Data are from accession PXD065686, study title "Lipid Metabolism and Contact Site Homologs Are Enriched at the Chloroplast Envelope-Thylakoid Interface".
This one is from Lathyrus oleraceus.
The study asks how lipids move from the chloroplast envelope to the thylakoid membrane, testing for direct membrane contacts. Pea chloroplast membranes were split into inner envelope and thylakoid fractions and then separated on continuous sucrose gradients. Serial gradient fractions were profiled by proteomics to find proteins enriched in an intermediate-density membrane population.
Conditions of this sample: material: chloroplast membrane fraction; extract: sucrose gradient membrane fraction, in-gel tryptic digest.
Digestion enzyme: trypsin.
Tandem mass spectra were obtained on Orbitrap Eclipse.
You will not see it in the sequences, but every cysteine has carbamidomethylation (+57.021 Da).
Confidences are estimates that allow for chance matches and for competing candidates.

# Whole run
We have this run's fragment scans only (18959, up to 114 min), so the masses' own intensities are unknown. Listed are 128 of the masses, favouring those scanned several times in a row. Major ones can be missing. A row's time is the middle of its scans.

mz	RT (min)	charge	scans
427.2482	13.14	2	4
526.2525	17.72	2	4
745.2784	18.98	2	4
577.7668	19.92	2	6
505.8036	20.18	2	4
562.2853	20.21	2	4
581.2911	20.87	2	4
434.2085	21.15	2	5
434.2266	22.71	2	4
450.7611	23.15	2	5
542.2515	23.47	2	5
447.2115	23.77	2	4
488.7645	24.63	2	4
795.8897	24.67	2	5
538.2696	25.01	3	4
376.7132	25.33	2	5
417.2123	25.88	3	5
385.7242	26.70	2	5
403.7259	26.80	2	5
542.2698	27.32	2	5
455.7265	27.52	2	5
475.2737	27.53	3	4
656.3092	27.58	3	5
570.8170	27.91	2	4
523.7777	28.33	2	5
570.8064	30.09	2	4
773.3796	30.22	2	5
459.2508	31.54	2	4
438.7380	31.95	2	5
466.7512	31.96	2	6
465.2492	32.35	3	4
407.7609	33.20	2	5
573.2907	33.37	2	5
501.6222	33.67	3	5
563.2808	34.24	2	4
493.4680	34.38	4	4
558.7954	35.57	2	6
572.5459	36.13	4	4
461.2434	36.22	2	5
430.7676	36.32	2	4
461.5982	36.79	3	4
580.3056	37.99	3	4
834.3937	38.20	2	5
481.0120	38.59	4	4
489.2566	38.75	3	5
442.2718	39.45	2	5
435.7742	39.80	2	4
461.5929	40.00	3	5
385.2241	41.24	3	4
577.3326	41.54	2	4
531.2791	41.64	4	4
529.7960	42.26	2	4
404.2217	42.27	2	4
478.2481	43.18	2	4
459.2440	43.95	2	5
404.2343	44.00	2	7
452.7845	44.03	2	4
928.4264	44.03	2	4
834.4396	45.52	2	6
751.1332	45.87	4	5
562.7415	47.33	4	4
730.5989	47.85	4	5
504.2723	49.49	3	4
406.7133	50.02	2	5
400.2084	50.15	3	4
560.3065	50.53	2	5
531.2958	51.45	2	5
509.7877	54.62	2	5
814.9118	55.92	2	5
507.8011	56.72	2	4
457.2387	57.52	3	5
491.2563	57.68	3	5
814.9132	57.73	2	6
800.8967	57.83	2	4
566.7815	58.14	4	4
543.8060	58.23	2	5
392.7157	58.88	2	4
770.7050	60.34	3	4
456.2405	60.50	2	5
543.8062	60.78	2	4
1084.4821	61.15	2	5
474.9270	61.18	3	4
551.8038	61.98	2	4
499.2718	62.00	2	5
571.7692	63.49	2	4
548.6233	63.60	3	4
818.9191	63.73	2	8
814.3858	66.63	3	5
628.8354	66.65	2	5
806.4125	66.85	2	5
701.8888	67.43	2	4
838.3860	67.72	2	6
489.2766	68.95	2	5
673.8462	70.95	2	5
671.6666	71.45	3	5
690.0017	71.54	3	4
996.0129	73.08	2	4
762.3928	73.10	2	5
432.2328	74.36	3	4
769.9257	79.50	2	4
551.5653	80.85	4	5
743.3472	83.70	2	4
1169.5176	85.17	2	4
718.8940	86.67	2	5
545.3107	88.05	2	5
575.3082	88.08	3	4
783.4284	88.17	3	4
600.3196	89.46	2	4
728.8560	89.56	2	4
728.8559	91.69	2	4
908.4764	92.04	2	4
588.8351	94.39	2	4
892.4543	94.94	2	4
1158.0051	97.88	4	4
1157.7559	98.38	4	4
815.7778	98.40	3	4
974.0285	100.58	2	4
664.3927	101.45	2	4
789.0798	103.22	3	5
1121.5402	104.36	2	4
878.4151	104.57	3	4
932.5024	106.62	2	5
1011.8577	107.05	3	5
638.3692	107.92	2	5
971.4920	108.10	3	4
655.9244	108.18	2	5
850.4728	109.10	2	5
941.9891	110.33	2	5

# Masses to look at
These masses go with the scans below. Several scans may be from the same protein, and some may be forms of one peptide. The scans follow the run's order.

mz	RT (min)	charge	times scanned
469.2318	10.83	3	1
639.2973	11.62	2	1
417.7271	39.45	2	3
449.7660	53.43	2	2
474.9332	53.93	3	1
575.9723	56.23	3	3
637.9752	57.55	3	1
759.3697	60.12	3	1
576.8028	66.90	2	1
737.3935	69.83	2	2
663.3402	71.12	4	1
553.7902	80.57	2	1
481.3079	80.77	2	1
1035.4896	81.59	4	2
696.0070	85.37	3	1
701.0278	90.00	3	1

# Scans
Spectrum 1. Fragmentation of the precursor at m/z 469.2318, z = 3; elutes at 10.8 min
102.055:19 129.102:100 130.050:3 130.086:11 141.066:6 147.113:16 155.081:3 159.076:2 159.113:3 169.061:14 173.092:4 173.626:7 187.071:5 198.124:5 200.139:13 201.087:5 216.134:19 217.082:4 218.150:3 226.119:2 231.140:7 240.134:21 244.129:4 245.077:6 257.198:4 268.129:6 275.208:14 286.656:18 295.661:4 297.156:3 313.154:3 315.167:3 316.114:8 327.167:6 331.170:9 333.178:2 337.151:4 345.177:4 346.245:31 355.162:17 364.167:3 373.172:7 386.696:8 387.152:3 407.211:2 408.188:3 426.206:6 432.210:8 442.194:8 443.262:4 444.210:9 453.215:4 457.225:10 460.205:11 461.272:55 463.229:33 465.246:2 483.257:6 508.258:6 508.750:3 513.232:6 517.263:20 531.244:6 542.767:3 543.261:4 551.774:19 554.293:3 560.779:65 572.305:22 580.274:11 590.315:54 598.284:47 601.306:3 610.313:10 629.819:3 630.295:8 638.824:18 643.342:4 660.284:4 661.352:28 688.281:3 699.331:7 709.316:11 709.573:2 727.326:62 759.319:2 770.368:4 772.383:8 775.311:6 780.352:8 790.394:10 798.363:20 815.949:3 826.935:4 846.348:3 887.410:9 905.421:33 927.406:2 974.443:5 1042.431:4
Proposed sequence: EGVSKDEAEDAKK (99%)
Protein: 60S ribosomal protein L12 (KIW84_011434, A0A9D5BEX2)
Peak assignments: 147.113 (y1), 275.208 (y2), 346.245 (y3), 173.626 (y3++), 461.272 (y4), 231.140 (y4++), 590.315 (y5), 295.661 (y5++), 661.352 (y6), 790.394 (y7), 905.421 (y8), 453.215 (y8++), 517.263 (y9++), 560.779 (y10++), 610.313 (y11++), 407.211 (y11+++), 638.824 (y12++), 187.071 (b2), 373.172 (b4), 630.295 (b12++), 129.102 (y1-H2O), 130.086 (y1-NH3), 257.198 (y2-H2O), 443.262 (y4-H2O), 572.305 (y5-H2O), 286.656 (y5-H2O++), 643.342 (y6-H2O), 772.383 (y7-H2O), 386.696 (y7-H2O++), 887.410 (y8-H2O), 444.210 (y8-H2O++), 508.258 (y9-H2O++), 508.750 (y9-NH3++), 551.774 (y10-H2O++), 601.306 (y11-H2O++), 629.819 (y12-H2O++), 169.061 (b2-H2O), 268.129 (b3-H2O), 355.162 (b4-H2O), 483.257 (b5-H2O), 598.284 (b6-H2O), 727.326 (b7-H2O), 364.167 (b7-H2O++), 798.363 (b8-H2O), 927.406 (b9-H2O), 1042.431 (b10-H2O), 102.055 (a1), 159.076 (a2), 345.177 (a4), 463.229 (precursor-H2O+++), 173.092 (internal-EA-CO), 198.124 (internal-SK-H2O), 200.139 (internal-AK), 201.087 (internal-EA), 216.134 (internal-SK), 217.082 (internal-DE-CO), 244.129 (internal-KD), 245.077 (internal-DE), 315.167 (internal-DAK), 316.114 (internal-DEA), 387.152 (internal-AEDA), 460.205 (internal-SKDE)

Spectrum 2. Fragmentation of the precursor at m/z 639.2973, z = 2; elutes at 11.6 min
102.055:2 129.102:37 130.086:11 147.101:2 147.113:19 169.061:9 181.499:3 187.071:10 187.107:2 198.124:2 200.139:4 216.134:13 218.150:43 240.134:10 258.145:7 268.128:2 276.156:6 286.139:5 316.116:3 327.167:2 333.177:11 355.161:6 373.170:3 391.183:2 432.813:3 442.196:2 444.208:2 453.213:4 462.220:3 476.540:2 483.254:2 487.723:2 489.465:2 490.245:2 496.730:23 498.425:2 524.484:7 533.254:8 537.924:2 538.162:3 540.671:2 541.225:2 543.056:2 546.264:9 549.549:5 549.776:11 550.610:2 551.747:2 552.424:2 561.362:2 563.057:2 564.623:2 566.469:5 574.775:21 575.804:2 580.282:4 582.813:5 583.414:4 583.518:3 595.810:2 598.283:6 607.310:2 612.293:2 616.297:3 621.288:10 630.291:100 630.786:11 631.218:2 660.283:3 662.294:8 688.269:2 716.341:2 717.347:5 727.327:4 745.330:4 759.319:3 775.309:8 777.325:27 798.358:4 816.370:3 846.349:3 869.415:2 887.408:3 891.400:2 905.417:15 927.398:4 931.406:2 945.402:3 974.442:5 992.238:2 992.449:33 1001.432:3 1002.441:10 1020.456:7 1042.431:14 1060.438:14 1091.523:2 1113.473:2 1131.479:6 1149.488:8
Relative to scan 1, the neutral mass is about 128.09 Da lighter. The peaks in common include scan 1's b2, b4 and y1. Shifted by that mass: that scan's y3 to 218.150 (y2 here), y4 to 333.177 (y3 here), y5 to 462.220 (y4 here), y6 to 533.254 (y5 here), y7 to 662.294 (y6 here).
Proposed sequence: EGVSKDEAEDAK (99%)
Protein: 60S ribosomal protein L12 (KIW84_011434, A0A9D5BEX2)
Peak assignments: 147.113 (y1), 218.150 (y2), 333.177 (y3), 462.220 (y4), 533.254 (y5), 662.294 (y6), 777.325 (y7), 905.417 (y8), 453.213 (y8++), 992.449 (y9), 496.730 (y9++), 1091.523 (y10), 546.264 (y10++), 574.775 (y11++), 187.071 (b2), 286.139 (b3), 373.170 (b4), 616.297 (b6), 745.330 (b7), 816.370 (b8), 945.402 (b9), 1060.438 (b10), 1131.479 (b11), 129.102 (y1-H2O), 130.086 (y1-NH3), 200.139 (y2-H2O), 444.208 (y4-H2O), 759.319 (y7-H2O), 887.408 (y8-H2O), 974.442 (y9-H2O), 487.723 (y9-H2O++), 169.061 (b2-H2O), 268.128 (b3-H2O), 355.161 (b4-H2O), 483.254 (b5-H2O), 598.283 (b6-H2O), 727.327 (b7-H2O), 798.358 (b8-H2O), 927.398 (b9-H2O), 1042.431 (b10-H2O), 1113.473 (b11-H2O), 102.055 (a1), 258.145 (a3), 630.291 (precursor-H2O++), 630.786 (precursor-NH3++), 187.107 (internal-VS), 198.124 (internal-SK-H2O), 216.134 (internal-SK), 316.116 (internal-DEA)

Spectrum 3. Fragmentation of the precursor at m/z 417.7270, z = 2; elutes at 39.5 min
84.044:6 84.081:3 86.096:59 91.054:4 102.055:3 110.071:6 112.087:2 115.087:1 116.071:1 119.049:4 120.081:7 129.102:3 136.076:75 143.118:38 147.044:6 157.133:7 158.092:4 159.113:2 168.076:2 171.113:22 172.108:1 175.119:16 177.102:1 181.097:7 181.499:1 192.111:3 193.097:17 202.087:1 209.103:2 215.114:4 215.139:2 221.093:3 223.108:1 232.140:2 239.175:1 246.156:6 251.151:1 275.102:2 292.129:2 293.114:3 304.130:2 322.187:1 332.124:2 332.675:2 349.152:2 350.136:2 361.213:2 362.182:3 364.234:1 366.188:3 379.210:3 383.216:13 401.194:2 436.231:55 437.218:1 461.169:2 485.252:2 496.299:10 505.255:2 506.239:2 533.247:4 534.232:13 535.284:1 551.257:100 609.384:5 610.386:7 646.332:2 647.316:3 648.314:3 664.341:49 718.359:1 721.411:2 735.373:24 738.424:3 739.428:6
Proposed sequence: GIINDFR (40%) or GILNDFR (40%)
Protein: SP-RING-type domain-containing protein (KIW84_025386, A0A9D5BDK6)
Peak assignments (first sequence): 175.119 (y1), 322.187 (y2), 437.218 (y3), 551.257 (y4), 664.341 (y5), 332.675 (y5++), 171.113 (b2), 158.092 (y1-NH3), 533.247 (y4-H2O), 534.232 (y4-NH3), 646.332 (y5-H2O), 647.316 (y5-NH3), 143.118 (a2), 86.096 (immonium L/I), 112.087 (immonium R-NH3), 120.081 (immonium F)
Apparently also in the isolation window: YQGYELIHAR [z=3] - 246.156 (y2), 292.129 (b2), 349.152 (b3), 383.216 (y3), 496.299 (y4), 609.384 (y5), 738.424 (y6)

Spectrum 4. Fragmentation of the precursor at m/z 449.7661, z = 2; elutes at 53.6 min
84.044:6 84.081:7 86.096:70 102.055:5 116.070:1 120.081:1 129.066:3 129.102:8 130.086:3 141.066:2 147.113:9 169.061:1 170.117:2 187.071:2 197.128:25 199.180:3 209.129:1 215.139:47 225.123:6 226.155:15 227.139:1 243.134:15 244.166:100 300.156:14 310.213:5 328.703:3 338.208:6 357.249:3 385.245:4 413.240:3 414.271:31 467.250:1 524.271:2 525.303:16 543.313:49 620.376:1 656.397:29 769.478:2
Proposed sequence: ELIEGLPK (99%)
Protein: 60S ribosomal protein L12 (KIW84_011434, A0A9D5BEX2)
Peak assignments: 147.113 (y1), 244.166 (y2), 357.249 (y3), 414.271 (y4), 543.313 (y5), 656.397 (y6), 328.703 (y6++), 769.478 (y7), 385.245 (y7++), 243.134 (b2), 129.102 (y1-H2O), 130.086 (y1-NH3), 226.155 (y2-H2O), 227.139 (y2-NH3), 525.303 (y5-H2O), 225.123 (b2-H2O), 338.208 (b3-H2O), 467.250 (b4-H2O), 524.271 (b5-H2O), 102.055 (a1), 215.139 (a2), 169.061 (internal-EG-H2O), 187.071 (internal-EG), 300.156 (internal-IEG), 413.240 (internal-LIEG), 84.044 (immonium E-H2O), 84.081 (immonium K-NH3), 86.096 (immonium L/I)

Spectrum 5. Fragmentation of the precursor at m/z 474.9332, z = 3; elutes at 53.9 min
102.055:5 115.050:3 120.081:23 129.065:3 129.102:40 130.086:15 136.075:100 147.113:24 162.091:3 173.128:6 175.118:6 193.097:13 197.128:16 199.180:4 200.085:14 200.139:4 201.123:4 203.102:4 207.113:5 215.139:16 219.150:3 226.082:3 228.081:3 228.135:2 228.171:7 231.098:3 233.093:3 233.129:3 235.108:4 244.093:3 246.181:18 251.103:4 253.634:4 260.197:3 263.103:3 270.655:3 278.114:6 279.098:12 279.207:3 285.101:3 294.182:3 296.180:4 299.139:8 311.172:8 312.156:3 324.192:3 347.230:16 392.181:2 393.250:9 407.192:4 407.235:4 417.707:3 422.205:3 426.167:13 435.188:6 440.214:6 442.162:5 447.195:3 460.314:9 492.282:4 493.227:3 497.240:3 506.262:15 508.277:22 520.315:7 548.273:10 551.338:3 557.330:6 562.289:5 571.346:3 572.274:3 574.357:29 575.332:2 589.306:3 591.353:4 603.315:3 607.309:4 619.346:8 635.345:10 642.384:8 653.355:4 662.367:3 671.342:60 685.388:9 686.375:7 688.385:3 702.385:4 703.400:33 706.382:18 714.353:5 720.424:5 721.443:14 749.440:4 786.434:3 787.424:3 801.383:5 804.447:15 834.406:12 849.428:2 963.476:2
Proposed sequence: VKYDLTENLTVK (99%)
Protein: Uncharacterized protein (KIW84_070198, A0A9D4VFM4)
Peak assignments: 147.113 (y1), 246.181 (y2), 347.230 (y3), 460.314 (y4), 574.357 (y5), 703.400 (y6), 804.447 (y7), 662.367 (y11++), 228.171 (b2), 506.262 (b4), 253.634 (b4++), 619.346 (b5), 849.428 (b7), 963.476 (b8), 589.306 (b10++), 129.102 (y1-H2O), 130.086 (y1-NH3), 557.330 (y5-NH3), 685.388 (y6-H2O), 686.375 (y6-NH3), 786.434 (y7-H2O), 787.424 (y7-NH3), 653.355 (y11-H2O++), 702.385 (b6-H2O), 591.353 (a5), 173.128 (internal-TV-CO), 197.128 (internal-LT-H2O), 200.139 (internal-NL-CO), 201.123 (internal-TV), 203.102 (internal-TE-CO), 215.139 (internal-LT), 226.082 (internal-EN-H2O), 228.135 (internal-NL), 231.098 (internal-TE), 244.093 (internal-EN), 251.103 (internal-YD-CO), 279.098 (internal-YD), 392.181 (internal-YDL), 407.192 (internal-KYD), 493.227 (internal-YDLT), 102.055 (immonium E), 136.075 (immonium Y)

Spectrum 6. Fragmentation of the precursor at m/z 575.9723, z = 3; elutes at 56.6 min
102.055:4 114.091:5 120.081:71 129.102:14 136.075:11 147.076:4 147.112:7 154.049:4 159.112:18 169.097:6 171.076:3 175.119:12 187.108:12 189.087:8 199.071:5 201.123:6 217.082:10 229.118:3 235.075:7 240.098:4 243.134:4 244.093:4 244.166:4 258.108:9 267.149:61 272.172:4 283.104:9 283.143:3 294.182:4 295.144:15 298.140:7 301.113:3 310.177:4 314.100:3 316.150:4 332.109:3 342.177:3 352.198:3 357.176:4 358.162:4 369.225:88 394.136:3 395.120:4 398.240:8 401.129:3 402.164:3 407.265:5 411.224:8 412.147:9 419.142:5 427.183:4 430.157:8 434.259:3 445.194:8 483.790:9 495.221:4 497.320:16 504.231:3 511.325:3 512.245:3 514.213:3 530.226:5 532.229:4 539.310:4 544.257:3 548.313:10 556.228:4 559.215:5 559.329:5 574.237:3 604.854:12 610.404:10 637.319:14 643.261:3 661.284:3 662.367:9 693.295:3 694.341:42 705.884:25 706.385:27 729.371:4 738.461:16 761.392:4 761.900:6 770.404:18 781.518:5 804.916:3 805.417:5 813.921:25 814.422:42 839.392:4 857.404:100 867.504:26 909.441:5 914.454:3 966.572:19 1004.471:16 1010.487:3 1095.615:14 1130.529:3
Proposed sequence: VSESDLEVEQLKPPR (99%)
Protein: 60S ribosomal protein L19 (KIW84_025144, A0A9D4YIQ2)
Peak assignments: 175.119 (y1), 272.172 (y2), 369.225 (y3), 497.320 (y4), 610.404 (y5), 738.461 (y6), 867.504 (y7), 434.259 (y7++), 966.572 (y8), 483.790 (y8++), 1095.615 (y9), 548.313 (y9++), 604.854 (y10++), 662.367 (y11++), 705.884 (y12++), 770.404 (y13++), 813.921 (y14++), 187.108 (b2), 316.150 (b3), 352.198 (y3-NH3), 539.310 (y9-H2O++), 761.392 (y13-H2O++), 804.916 (y14-H2O++), 169.097 (b2-H2O), 298.140 (b3-H2O), 159.112 (a2), 314.100 (internal-ESD-H2O), 332.109 (internal-ESD), 357.176 (internal-VEQ), 358.162 (internal-DLE), 419.142 (internal-SESD), 445.194 (internal-ESDL), 102.055 (immonium E), 706.385 (y12++ 13C), 761.900 (y13-H2O++ 13C), 805.417 (y14-H2O++ 13C), 814.422 (y14++ 13C)
Apparently also in the isolation window: FFYGPETYK [z=2] - 147.112 (y1), 295.144 (b2), 310.177 (y2), 411.224 (y3), 637.319 (y5), 694.341 (y6), 857.404 (y7), 1004.471 (y8)

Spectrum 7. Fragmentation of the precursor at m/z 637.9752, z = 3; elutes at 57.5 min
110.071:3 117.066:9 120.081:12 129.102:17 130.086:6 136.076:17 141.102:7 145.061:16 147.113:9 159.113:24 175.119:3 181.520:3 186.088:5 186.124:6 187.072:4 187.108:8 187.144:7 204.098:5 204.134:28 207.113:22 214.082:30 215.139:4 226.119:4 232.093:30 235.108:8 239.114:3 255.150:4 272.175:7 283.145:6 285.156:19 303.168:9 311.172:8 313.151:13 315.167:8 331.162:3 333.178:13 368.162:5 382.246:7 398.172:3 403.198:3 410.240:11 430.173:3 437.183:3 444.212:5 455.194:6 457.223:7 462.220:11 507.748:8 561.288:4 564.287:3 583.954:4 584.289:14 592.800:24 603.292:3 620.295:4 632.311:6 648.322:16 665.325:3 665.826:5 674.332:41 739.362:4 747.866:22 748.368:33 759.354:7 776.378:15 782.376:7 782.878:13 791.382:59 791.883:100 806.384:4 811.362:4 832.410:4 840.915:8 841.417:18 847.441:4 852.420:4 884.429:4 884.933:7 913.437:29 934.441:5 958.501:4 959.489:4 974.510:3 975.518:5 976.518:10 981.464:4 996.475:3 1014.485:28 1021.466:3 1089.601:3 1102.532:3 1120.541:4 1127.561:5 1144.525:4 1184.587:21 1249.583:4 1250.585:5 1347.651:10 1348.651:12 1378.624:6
Proposed sequence: SGSVSFYGLTHQSVEEGK (99%)
Protein: Uncharacterized protein (KIW84_050580, A0A9D4WIW2)
Peak assignments: 147.113 (y1), 204.134 (y2), 333.178 (y3), 462.220 (y4), 561.288 (y5), 648.322 (y6), 776.378 (y7), 913.437 (y8), 457.223 (y8++), 1014.485 (y9), 507.748 (y9++), 1127.561 (y10), 564.287 (y10++), 1184.587 (y11), 592.800 (y11++), 1347.651 (y12), 674.332 (y12++), 747.866 (y13++), 791.382 (y14++), 840.915 (y15++), 884.429 (y16++), 145.061 (b2), 232.093 (b3), 331.162 (b4), 129.102 (y1-H2O), 130.086 (y1-NH3), 186.124 (y2-H2O), 187.108 (y2-NH3), 315.167 (y3-H2O), 444.212 (y4-H2O), 759.354 (y7-NH3), 996.475 (y9-H2O), 584.289 (y11-NH3++), 665.325 (y12-H2O++), 782.376 (y14-H2O++), 832.410 (y15-NH3++), 214.082 (b3-H2O), 313.151 (b4-H2O), 981.464 (b10-H2O), 117.066 (a2), 204.098 (a3), 303.168 (a4), 187.072 (internal-EG), 187.144 (internal-LT-CO), 207.113 (internal-SF-CO), 215.139 (internal-LT), 235.108 (internal-SF), 239.114 (internal-TH), 368.162 (internal-FYG), 398.172 (internal-SFY), 455.194 (internal-SFYG), 110.071 (immonium H), 120.081 (immonium F), 136.076 (immonium Y), 748.368 (y13++ 13C), 782.878 (y14-H2O++ 13C), 791.883 (y14++ 13C), 884.933 (y16++ 13C), 1348.651 (y12 13C)

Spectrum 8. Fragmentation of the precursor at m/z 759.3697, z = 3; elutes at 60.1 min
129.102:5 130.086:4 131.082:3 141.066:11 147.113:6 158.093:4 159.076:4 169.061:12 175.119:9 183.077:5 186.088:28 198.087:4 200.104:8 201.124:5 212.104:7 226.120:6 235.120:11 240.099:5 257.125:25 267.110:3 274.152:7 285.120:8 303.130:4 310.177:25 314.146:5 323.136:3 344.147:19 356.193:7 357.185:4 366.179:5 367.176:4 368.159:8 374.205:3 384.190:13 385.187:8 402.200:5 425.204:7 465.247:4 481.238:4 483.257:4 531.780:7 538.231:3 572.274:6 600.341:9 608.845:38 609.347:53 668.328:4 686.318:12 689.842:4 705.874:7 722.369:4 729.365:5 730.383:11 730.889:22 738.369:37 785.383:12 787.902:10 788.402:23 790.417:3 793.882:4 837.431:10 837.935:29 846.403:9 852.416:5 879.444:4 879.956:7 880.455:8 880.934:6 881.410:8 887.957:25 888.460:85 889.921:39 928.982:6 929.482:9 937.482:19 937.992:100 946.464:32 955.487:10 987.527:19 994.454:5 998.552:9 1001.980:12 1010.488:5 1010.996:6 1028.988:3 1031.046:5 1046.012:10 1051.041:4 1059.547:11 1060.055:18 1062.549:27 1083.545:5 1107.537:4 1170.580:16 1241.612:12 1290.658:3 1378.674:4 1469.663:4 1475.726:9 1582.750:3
Proposed sequence: ANAQLSSEPHASQGIVNFDYK (99%)
Protein: Uncharacterized protein (KIW84_070198, A0A9D4VFM4)
Peak assignments: 147.113 (y1), 310.177 (y2), 425.204 (y3), 572.274 (y4), 686.318 (y5), 785.383 (y6), 955.487 (y8), 1083.545 (y9), 1170.580 (y10), 1241.612 (y11), 1378.674 (y12), 689.842 (y12++), 1475.726 (y13), 738.369 (y13++), 846.403 (y15++), 889.921 (y16++), 946.464 (y17++), 1010.488 (y18++), 1046.012 (y19++), 186.088 (b2), 257.125 (b3), 385.187 (b4), 129.102 (y1-H2O), 130.086 (y1-NH3), 384.190 (y6-H2O++), 880.455 (y7-H2O), 937.482 (y8-H2O), 729.365 (y13-H2O++), 793.882 (y14-H2O++), 1001.980 (y18-NH3++), 169.061 (b2-NH3), 240.099 (b3-NH3), 367.176 (b4-H2O), 368.159 (b4-NH3), 481.238 (b5-NH3), 881.410 (b9-NH3), 158.093 (a2), 314.146 (internal-NAQ), 1010.996 (y18++ 13C)

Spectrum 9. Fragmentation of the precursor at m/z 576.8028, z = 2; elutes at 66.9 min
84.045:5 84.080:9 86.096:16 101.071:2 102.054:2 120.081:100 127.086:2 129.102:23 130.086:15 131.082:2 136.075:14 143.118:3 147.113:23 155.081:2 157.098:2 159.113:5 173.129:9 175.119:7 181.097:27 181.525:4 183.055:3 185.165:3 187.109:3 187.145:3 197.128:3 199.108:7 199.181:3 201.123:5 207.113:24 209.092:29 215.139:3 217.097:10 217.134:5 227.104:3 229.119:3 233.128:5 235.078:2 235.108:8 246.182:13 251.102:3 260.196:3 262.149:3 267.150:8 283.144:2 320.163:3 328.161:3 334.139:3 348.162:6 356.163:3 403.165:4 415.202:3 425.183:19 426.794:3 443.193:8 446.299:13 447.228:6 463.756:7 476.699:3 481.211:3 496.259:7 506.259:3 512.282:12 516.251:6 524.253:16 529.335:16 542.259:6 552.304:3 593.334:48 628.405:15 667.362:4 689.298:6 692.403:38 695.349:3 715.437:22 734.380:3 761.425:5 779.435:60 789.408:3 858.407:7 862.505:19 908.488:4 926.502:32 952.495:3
Proposed sequence: EPFSVM(+15.99)SIVK (99%)
Protein: ER membrane protein complex subunit 7 beta-sandwich domain-containing protein (KIW84_051074, A0A9D5AA84)
Peak assignments: 147.113 (y1), 246.182 (y2), 446.299 (y4), 593.334 (y5), 692.403 (y6), 779.435 (y7), 926.502 (y8), 463.756 (y8++), 512.282 (y9++), 227.104 (b2), 129.102 (y1-H2O), 130.086 (y1-NH3), 529.335 (y5-CH4SO), 628.405 (y6-CH4SO), 715.437 (y7-CH4SO), 761.425 (y7-H2O), 862.505 (y8-CH4SO), 908.488 (y8-H2O), 209.092 (b2-H2O), 356.163 (b3-H2O), 443.193 (b4-H2O), 542.259 (b5-H2O), 689.298 (b6-H2O), 102.054 (a1), 199.108 (a2), 159.113 (internal-SV-CO), 173.129 (internal-SI-CO), 187.109 (internal-SV), 201.123 (internal-SI), 207.113 (internal-FS-CO), 217.097 (internal-FS-H2O), 235.108 (internal-FS), 348.162 (internal-M(+15.99)SI), 447.228 (internal-VM(+15.99)SI), 481.211 (internal-FSVM(+15.99)), 84.045 (immonium E-H2O), 84.080 (immonium K-NH3), 86.096 (immonium L/I), 120.081 (immonium F)

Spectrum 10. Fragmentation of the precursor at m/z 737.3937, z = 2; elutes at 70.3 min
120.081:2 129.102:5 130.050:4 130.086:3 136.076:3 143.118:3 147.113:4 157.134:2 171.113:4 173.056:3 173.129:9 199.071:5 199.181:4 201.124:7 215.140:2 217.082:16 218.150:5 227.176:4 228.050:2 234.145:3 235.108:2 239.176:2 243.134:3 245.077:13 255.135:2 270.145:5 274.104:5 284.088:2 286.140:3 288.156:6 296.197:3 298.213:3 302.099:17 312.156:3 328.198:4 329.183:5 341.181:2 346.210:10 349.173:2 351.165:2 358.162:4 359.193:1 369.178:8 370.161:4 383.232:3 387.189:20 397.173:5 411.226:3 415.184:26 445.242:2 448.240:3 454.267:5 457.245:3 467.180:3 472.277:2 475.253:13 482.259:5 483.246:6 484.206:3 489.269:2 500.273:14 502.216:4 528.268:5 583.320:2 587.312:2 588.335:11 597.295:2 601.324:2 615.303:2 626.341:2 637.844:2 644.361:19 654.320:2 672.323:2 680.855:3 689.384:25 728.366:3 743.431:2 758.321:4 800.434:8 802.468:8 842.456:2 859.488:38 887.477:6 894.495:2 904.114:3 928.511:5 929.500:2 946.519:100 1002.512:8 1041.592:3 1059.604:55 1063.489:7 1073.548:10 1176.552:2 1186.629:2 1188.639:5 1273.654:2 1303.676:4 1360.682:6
Proposed sequence: LGN(+0.98)EISGLTLEQAK (99%)
Protein: 60S ribosomal protein L12 (KIW84_011434, A0A9D5BEX2)
Peak assignments: 147.113 (y1), 218.150 (y2), 346.210 (y3), 475.253 (y4), 588.335 (y5), 689.384 (y6), 802.468 (y7), 859.488 (y8), 946.519 (y9), 1059.604 (y10), 1188.639 (y11), 1303.676 (y12), 1360.682 (y13), 680.855 (y13++), 171.113 (b2), 286.140 (b3), 415.184 (b4), 528.268 (b5), 615.303 (b6), 672.323 (b7), 129.102 (y1-H2O), 130.086 (y1-NH3), 201.124 (y2-NH3), 328.198 (y3-H2O), 329.183 (y3-NH3), 457.245 (y4-H2O), 842.456 (y8-NH3), 928.511 (y9-H2O), 929.500 (y9-NH3), 1041.592 (y10-H2O), 397.173 (b4-H2O), 597.295 (b6-H2O), 143.118 (a2), 387.189 (a4), 500.273 (a5), 173.056 (internal-GN(+0.98)), 215.140 (internal-LT), 217.082 (internal-N(+0.98)E-CO), 243.134 (internal-EI), 245.077 (internal-N(+0.98)E), 284.088 (internal-GN(+0.98)E-H2O), 302.099 (internal-GN(+0.98)E), 358.162 (internal-N(+0.98)EI), 359.193 (internal-SGLT)

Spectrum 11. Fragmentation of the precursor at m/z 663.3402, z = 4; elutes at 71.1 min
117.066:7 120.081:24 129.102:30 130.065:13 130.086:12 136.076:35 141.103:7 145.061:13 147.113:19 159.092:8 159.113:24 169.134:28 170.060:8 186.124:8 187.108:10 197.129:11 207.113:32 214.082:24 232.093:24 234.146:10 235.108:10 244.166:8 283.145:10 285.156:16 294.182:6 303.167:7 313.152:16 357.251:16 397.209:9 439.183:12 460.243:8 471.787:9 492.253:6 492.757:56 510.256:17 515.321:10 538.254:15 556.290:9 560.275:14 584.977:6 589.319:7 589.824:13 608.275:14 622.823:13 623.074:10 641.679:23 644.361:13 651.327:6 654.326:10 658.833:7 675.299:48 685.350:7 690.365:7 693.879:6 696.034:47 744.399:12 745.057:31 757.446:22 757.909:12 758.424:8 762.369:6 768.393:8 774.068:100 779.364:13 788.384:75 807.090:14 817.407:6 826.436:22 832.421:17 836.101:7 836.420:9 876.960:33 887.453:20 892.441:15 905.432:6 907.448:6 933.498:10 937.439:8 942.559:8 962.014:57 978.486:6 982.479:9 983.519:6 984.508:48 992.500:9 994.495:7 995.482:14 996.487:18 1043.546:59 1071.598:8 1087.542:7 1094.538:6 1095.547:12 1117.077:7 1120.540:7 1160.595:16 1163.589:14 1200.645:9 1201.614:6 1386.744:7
Relative to scan 7, this peptide measures about 738.43 Da heavier. The peaks in common include that scan's b2, b3 and y1. Moved by the same mass, divided by the ion's charge: scan 7's y2 to 942.559 (y9 here), y3 to 1071.598 (y10 here), y4 to 1200.645 (y11 here), y6 to 1386.744 (y13 here), y8++ to 826.436 (y15++ here).
Proposed sequence: SGSVSFYGLTHQSVEEGKLESAPIK (99%)
Protein: Uncharacterized protein (KIW84_050580, A0A9D4WIW2)
Peak assignments: 147.113 (y1), 357.251 (y3), 515.321 (y5), 644.361 (y6), 757.446 (y7), 942.559 (y9), 471.787 (y9++), 1071.598 (y10), 1200.645 (y11), 1386.744 (y13), 693.879 (y13++), 757.909 (y14++), 826.436 (y15++), 876.960 (y16++), 584.977 (y16+++), 933.498 (y17++), 962.014 (y18++), 641.679 (y18+++), 1043.546 (y19++), 696.034 (y19+++), 1117.077 (y20++), 745.057 (y20+++), 1160.595 (y21++), 774.068 (y21+++), 807.090 (y22+++), 836.101 (y23+++), 145.061 (b2), 232.093 (b3), 129.102 (y1-H2O), 130.086 (y1-NH3), 1201.614 (y22-NH3++), 214.082 (b3-H2O), 313.152 (b4-H2O), 995.482 (b19-NH3++), 117.066 (a2), 658.833 (precursor-H2O++++), 159.113 (internal-SV-CO), 186.124 (internal-GK), 187.108 (internal-SV), 207.113 (internal-SF-CO), 235.108 (internal-SF), 120.081 (immonium F), 136.076 (immonium Y)

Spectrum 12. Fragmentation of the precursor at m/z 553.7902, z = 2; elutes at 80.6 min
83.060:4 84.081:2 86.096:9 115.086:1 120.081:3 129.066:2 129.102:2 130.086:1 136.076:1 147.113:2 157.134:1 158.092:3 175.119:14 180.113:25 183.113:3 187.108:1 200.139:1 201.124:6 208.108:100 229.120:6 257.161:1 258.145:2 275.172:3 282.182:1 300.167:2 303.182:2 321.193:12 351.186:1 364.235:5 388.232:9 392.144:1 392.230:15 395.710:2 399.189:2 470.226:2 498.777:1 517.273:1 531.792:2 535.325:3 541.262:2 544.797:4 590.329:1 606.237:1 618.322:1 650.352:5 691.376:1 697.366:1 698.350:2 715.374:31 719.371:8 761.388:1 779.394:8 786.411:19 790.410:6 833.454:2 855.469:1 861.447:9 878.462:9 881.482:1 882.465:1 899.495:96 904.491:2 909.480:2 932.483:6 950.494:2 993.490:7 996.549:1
Proposed sequence: LDVEDFLQK (99%)
Protein: GTP-binding protein Era (KIW84_042875, A0A9D5AT57)
Peak assignments: 147.113 (y1), 275.172 (y2), 535.325 (y4), 650.352 (y5), 779.394 (y6), 878.462 (y7), 993.490 (y8), 229.120 (b2), 129.102 (y1-H2O), 130.086 (y1-NH3), 257.161 (y2-H2O), 258.145 (y2-NH3), 761.388 (y6-H2O), 201.124 (a2), 84.081 (immonium K-NH3), 86.096 (immonium L/I), 120.081 (immonium F)

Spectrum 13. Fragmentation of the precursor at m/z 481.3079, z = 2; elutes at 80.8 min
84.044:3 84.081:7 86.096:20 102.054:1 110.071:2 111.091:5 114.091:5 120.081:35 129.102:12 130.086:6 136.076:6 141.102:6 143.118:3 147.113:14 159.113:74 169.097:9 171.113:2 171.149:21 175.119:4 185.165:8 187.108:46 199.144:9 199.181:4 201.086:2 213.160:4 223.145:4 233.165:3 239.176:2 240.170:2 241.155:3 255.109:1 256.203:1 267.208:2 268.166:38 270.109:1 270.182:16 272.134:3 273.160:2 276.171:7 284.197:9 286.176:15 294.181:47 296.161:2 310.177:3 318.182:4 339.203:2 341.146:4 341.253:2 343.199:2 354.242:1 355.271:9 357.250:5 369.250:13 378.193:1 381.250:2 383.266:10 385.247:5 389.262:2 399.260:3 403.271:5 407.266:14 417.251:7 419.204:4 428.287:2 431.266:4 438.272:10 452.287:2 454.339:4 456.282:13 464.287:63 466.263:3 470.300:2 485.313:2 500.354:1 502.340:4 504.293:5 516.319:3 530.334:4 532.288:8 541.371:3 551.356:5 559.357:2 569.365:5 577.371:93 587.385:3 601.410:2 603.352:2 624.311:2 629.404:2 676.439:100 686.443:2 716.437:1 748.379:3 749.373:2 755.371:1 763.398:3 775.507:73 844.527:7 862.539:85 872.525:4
Proposed sequence: VSVVIGLFK (99%)
Protein: Major facilitator superfamily (MFS) profile domain-containing protein (KIW84_075686, A0A9D4VW02)
Peak assignments: 147.113 (y1), 294.181 (y2), 407.266 (y3), 464.287 (y4), 577.371 (y5), 676.439 (y6), 775.507 (y7), 862.539 (y8), 187.108 (b2), 286.176 (b3), 385.247 (b4), 129.102 (y1-H2O), 130.086 (y1-NH3), 276.171 (y2-H2O), 844.527 (y8-H2O), 169.097 (b2-H2O), 268.166 (b3-H2O), 159.113 (a2), 357.250 (a4), 143.118 (internal-IG-CO), 171.113 (internal-IG), 171.149 (internal-VV-CO), 185.165 (internal-VI-CO), 199.144 (internal-VV), 213.160 (internal-VI), 270.182 (internal-VIG), 284.197 (internal-IGL), 318.182 (internal-GLF), 369.250 (internal-VVIG), 383.266 (internal-VIGL), 399.260 (internal-SVVI), 431.266 (internal-IGLF), 84.081 (immonium K-NH3), 86.096 (immonium L/I), 120.081 (immonium F)

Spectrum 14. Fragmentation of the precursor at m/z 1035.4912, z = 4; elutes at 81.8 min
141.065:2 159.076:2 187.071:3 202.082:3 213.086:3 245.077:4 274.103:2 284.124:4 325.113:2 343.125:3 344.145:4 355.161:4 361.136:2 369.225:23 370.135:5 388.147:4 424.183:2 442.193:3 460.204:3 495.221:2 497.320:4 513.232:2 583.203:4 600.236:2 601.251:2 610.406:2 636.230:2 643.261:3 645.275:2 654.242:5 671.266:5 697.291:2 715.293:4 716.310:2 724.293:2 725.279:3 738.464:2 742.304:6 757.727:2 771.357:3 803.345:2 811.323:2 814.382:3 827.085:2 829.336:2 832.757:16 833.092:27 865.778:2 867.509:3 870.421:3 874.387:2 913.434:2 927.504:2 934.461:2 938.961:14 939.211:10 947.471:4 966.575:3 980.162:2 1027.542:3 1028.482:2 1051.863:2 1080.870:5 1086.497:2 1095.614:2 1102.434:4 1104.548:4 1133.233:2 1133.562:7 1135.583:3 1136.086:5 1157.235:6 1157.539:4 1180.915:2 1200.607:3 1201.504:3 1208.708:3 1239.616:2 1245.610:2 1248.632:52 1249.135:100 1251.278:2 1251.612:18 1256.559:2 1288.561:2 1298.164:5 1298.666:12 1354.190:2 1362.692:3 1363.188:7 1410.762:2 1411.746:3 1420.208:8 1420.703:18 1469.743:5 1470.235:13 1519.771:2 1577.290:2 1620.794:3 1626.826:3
Compared with scan 6, the neutral mass is about 2413.04 Da heavier. The peaks in common include scan 6's y3, y4, y5, y6, y7, y8 and y9.
Proposed sequence: ADSNPDAASASDVVDEVPETDAEKVSESDLEVEQLKPPR (99%)
Protein: 60S ribosomal protein L19 (KIW84_025144, A0A9D4YIQ2)
Peak assignments: 369.225 (y3), 497.320 (y4), 610.406 (y5), 738.464 (y6), 867.509 (y7), 966.575 (y8), 1095.614 (y9), 1208.708 (y10), 1410.762 (y12), 1626.826 (y14), 927.504 (y16++), 1027.542 (y18++), 1135.583 (y20++), 1248.632 (y22++), 832.757 (y22+++), 1298.164 (y23++), 865.778 (y23+++), 1362.692 (y24++), 1420.208 (y25++), 1469.743 (y26++), 980.162 (y26+++), 1133.233 (y31+++), 1251.278 (y35+++), 187.071 (b2), 274.103 (b3), 388.147 (b4), 600.236 (b6), 671.266 (b7), 742.304 (b8), 829.336 (b9), 1102.434 (b12), 1201.504 (b13), 1239.616 (y22-H2O++), 1354.190 (y24-NH3++), 370.135 (b4-H2O), 583.203 (b6-NH3), 654.242 (b7-NH3), 724.293 (b8-H2O), 725.279 (b8-NH3), 811.323 (b9-H2O), 159.076 (a2), 284.124 (internal-PDA), 344.145 (internal-VDE), 355.161 (internal-PDAA), 361.136 (internal-SASD), 442.193 (internal-PDAAS), 513.232 (internal-PDAASA), 643.261 (internal-PETDAE), 833.092 (y22+++ 13C), 1136.086 (y20++ 13C), 1249.135 (y22++ 13C), 1298.666 (y23++ 13C), 1363.188 (y24++ 13C), 1420.703 (y25++ 13C), 1470.235 (y26++ 13C)

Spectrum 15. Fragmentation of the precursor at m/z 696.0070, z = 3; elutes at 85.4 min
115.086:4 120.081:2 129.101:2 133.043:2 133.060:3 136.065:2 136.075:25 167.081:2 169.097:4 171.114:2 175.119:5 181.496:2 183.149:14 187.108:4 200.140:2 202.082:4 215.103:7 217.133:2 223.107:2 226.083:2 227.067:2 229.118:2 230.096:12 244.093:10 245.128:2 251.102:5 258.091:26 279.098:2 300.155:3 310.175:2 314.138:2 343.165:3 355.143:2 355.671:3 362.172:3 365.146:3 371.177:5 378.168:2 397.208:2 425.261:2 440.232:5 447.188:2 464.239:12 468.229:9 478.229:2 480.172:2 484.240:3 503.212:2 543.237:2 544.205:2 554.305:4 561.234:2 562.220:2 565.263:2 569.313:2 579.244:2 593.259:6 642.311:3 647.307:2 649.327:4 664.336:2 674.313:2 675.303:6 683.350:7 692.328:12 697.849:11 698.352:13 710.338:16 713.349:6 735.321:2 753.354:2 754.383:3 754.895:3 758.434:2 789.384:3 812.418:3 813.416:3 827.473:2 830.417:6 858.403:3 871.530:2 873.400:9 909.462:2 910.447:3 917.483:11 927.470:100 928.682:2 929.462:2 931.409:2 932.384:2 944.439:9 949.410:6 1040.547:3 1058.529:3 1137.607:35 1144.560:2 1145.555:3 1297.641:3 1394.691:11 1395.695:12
Proposed sequence: VDYSNLPCPIPFEELHR (99%)
Protein: Uncharacterized protein (KIW84_070198, A0A9D4VFM4)
Peak assignments: 175.119 (y1), 425.261 (y3), 554.305 (y4), 683.350 (y5), 830.417 (y6), 927.470 (y7), 464.239 (y7++), 1040.547 (y8), 1137.607 (y9), 569.313 (y9++), 1297.641 (y10), 649.327 (y10++), 1394.691 (y11), 697.849 (y11++), 754.383 (y12++), 215.103 (b2), 378.168 (b3), 579.244 (b5), 692.328 (b6), 789.384 (b7), 949.410 (b8), 812.418 (y6-H2O), 909.462 (y7-H2O), 910.447 (y7-NH3), 447.188 (b4-H2O), 561.234 (b5-H2O), 562.220 (b5-NH3), 674.313 (b6-H2O), 675.303 (b6-NH3), 931.409 (b8-H2O), 932.384 (b8-NH3), 187.108 (a2), 664.336 (a6), 202.082 (internal-SN), 217.133 (internal-PF-CO), 223.107 (internal-YS-CO), 230.096 (internal-PC-CO), 245.128 (internal-PF), 251.102 (internal-YS), 258.091 (internal-PC), 279.098 (internal-DY), 355.143 (internal-PCP), 365.146 (internal-YSN), 371.177 (internal-LPC), 468.229 (internal-LPCP), 478.229 (internal-YSNL), 480.172 (internal-DYSN), 503.212 (internal-PFEE), 713.349 (internal-PIPFEE), 753.354 (internal-PFEELH), 120.081 (immonium F), 133.043 (immonium C(cam)), 136.075 (immonium Y), 698.352 (y11++ 13C), 1395.695 (y11 13C)

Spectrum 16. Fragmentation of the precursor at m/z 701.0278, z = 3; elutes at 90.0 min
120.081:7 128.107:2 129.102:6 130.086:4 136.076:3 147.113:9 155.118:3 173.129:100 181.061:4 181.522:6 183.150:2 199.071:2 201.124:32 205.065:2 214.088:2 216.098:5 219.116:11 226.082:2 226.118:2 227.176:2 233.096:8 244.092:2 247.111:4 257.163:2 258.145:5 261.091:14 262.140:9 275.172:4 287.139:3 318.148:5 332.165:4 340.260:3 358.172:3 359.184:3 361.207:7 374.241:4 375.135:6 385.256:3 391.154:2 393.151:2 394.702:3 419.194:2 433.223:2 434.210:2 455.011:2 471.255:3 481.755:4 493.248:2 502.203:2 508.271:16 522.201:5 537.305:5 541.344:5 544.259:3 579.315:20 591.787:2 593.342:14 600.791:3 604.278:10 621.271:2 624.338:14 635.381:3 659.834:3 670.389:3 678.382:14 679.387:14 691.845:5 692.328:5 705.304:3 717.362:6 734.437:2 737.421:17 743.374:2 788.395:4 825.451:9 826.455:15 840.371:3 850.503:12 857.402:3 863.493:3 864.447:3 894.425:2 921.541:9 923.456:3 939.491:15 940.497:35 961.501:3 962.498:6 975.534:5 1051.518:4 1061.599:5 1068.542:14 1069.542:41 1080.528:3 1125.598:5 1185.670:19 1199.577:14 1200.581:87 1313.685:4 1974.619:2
Proposed sequence: M(+15.99)VATGQIASTGM(+15.99)ALLSYVQK (99%)
Protein: Uncharacterized protein (KIW84_070198, A0A9D4VFM4)
Peak assignments: 147.113 (y1), 275.172 (y2), 374.241 (y3), 537.305 (y4), 624.338 (y5), 737.421 (y6), 850.503 (y7), 921.541 (y8), 1125.598 (y10), 1313.685 (y12), 247.111 (b2), 318.148 (b3), 419.194 (b4), 604.278 (b6), 717.362 (b7), 788.395 (b8), 129.102 (y1-H2O), 130.086 (y1-NH3), 257.163 (y2-H2O), 258.145 (y2-NH3), 1061.599 (y10-CH4SO), 219.116 (a2), 136.076 (immonium Y)
Apparently also in the isolation window: TVMENFVAFVDK [z=2] - 201.124 (b2), 262.140 (y2), 332.165 (b3), 361.207 (y3), 579.315 (y5), 678.382 (y6), 825.451 (y7), 939.491 (y8), 1068.542 (y9), 1199.577 (y10)

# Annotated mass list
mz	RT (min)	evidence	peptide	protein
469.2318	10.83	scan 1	EGVSKDEAEDAKK	60S ribosomal protein L12 (A0A9D5BEX2)
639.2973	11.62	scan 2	EGVSKDEAEDAK	60S ribosomal protein L12 (A0A9D5BEX2)
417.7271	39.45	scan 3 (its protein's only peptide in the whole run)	GIINDFR (I or L uncertain)	SP-RING-type domain-containing protein (A0A9D5BDK6) (rests on one peptide)
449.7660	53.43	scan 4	ELIEGLPK	60S ribosomal protein L12 (A0A9D5BEX2)
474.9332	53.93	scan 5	VKYDLTENLTVK	Uncharacterized protein (A0A9D4VFM4)
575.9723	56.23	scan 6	VSESDLEVEQLKPPR	60S ribosomal protein L19 (A0A9D4YIQ2)
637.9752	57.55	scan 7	SGSVSFYGLTHQSVEEGK	Uncharacterized protein (A0A9D4WIW2)
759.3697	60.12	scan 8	ANAQLSSEPHASQGIVNFDYK	Uncharacterized protein (A0A9D4VFM4)
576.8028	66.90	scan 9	EPFSVM(+15.99)SIVK	ER membrane protein complex subunit 7 beta-sandwich domain-containing protein (A0A9D5AA84)
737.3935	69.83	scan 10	LGN(+0.98)EISGLTLEQAK	60S ribosomal protein L12 (A0A9D5BEX2)
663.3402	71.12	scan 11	SGSVSFYGLTHQSVEEGKLESAPIK	Uncharacterized protein (A0A9D4WIW2)
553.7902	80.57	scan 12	LDVEDFLQK	GTP-binding protein Era (A0A9D5AT57)
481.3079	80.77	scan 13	VSVVIGLFK	Major facilitator superfamily (MFS) profile domain-containing protein (A0A9D4VW02)
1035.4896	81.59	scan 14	ADSNPDAASASDVVDEVPETDAEKVSESDLEVEQLKPPR	60S ribosomal protein L19 (A0A9D4YIQ2)
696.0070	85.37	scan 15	VDYSNLPCPIPFEELHR	Uncharacterized protein (A0A9D4VFM4)
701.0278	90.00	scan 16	M(+15.99)VATGQIASTGM(+15.99)ALLSYVQK	Uncharacterized protein (A0A9D4VFM4)

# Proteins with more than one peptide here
- Scans 1, 2, 4 and 10: 4 peptides of 60S ribosomal protein L12 (KIW84_011434, A0A9D5BEX2). These scans cover residues 97-110, 182-189 and 193-205 of its 217 residues.
- Scans 5, 8, 15 and 16: 4 peptides of Uncharacterized protein (KIW84_070198, A0A9D4VFM4). These scans cover residues 20-36, 118-150 and 206-225 of its 309 residues.
- Scans 6 and 14: 2 peptides of 60S ribosomal protein L19 (KIW84_025144, A0A9D4YIQ2). These scans cover residues 62-100 of its 220 residues.
- Scans 7 and 11: 2 peptides of Uncharacterized protein (KIW84_050580, A0A9D4WIW2). These scans cover residues 106-130 of its 356 residues.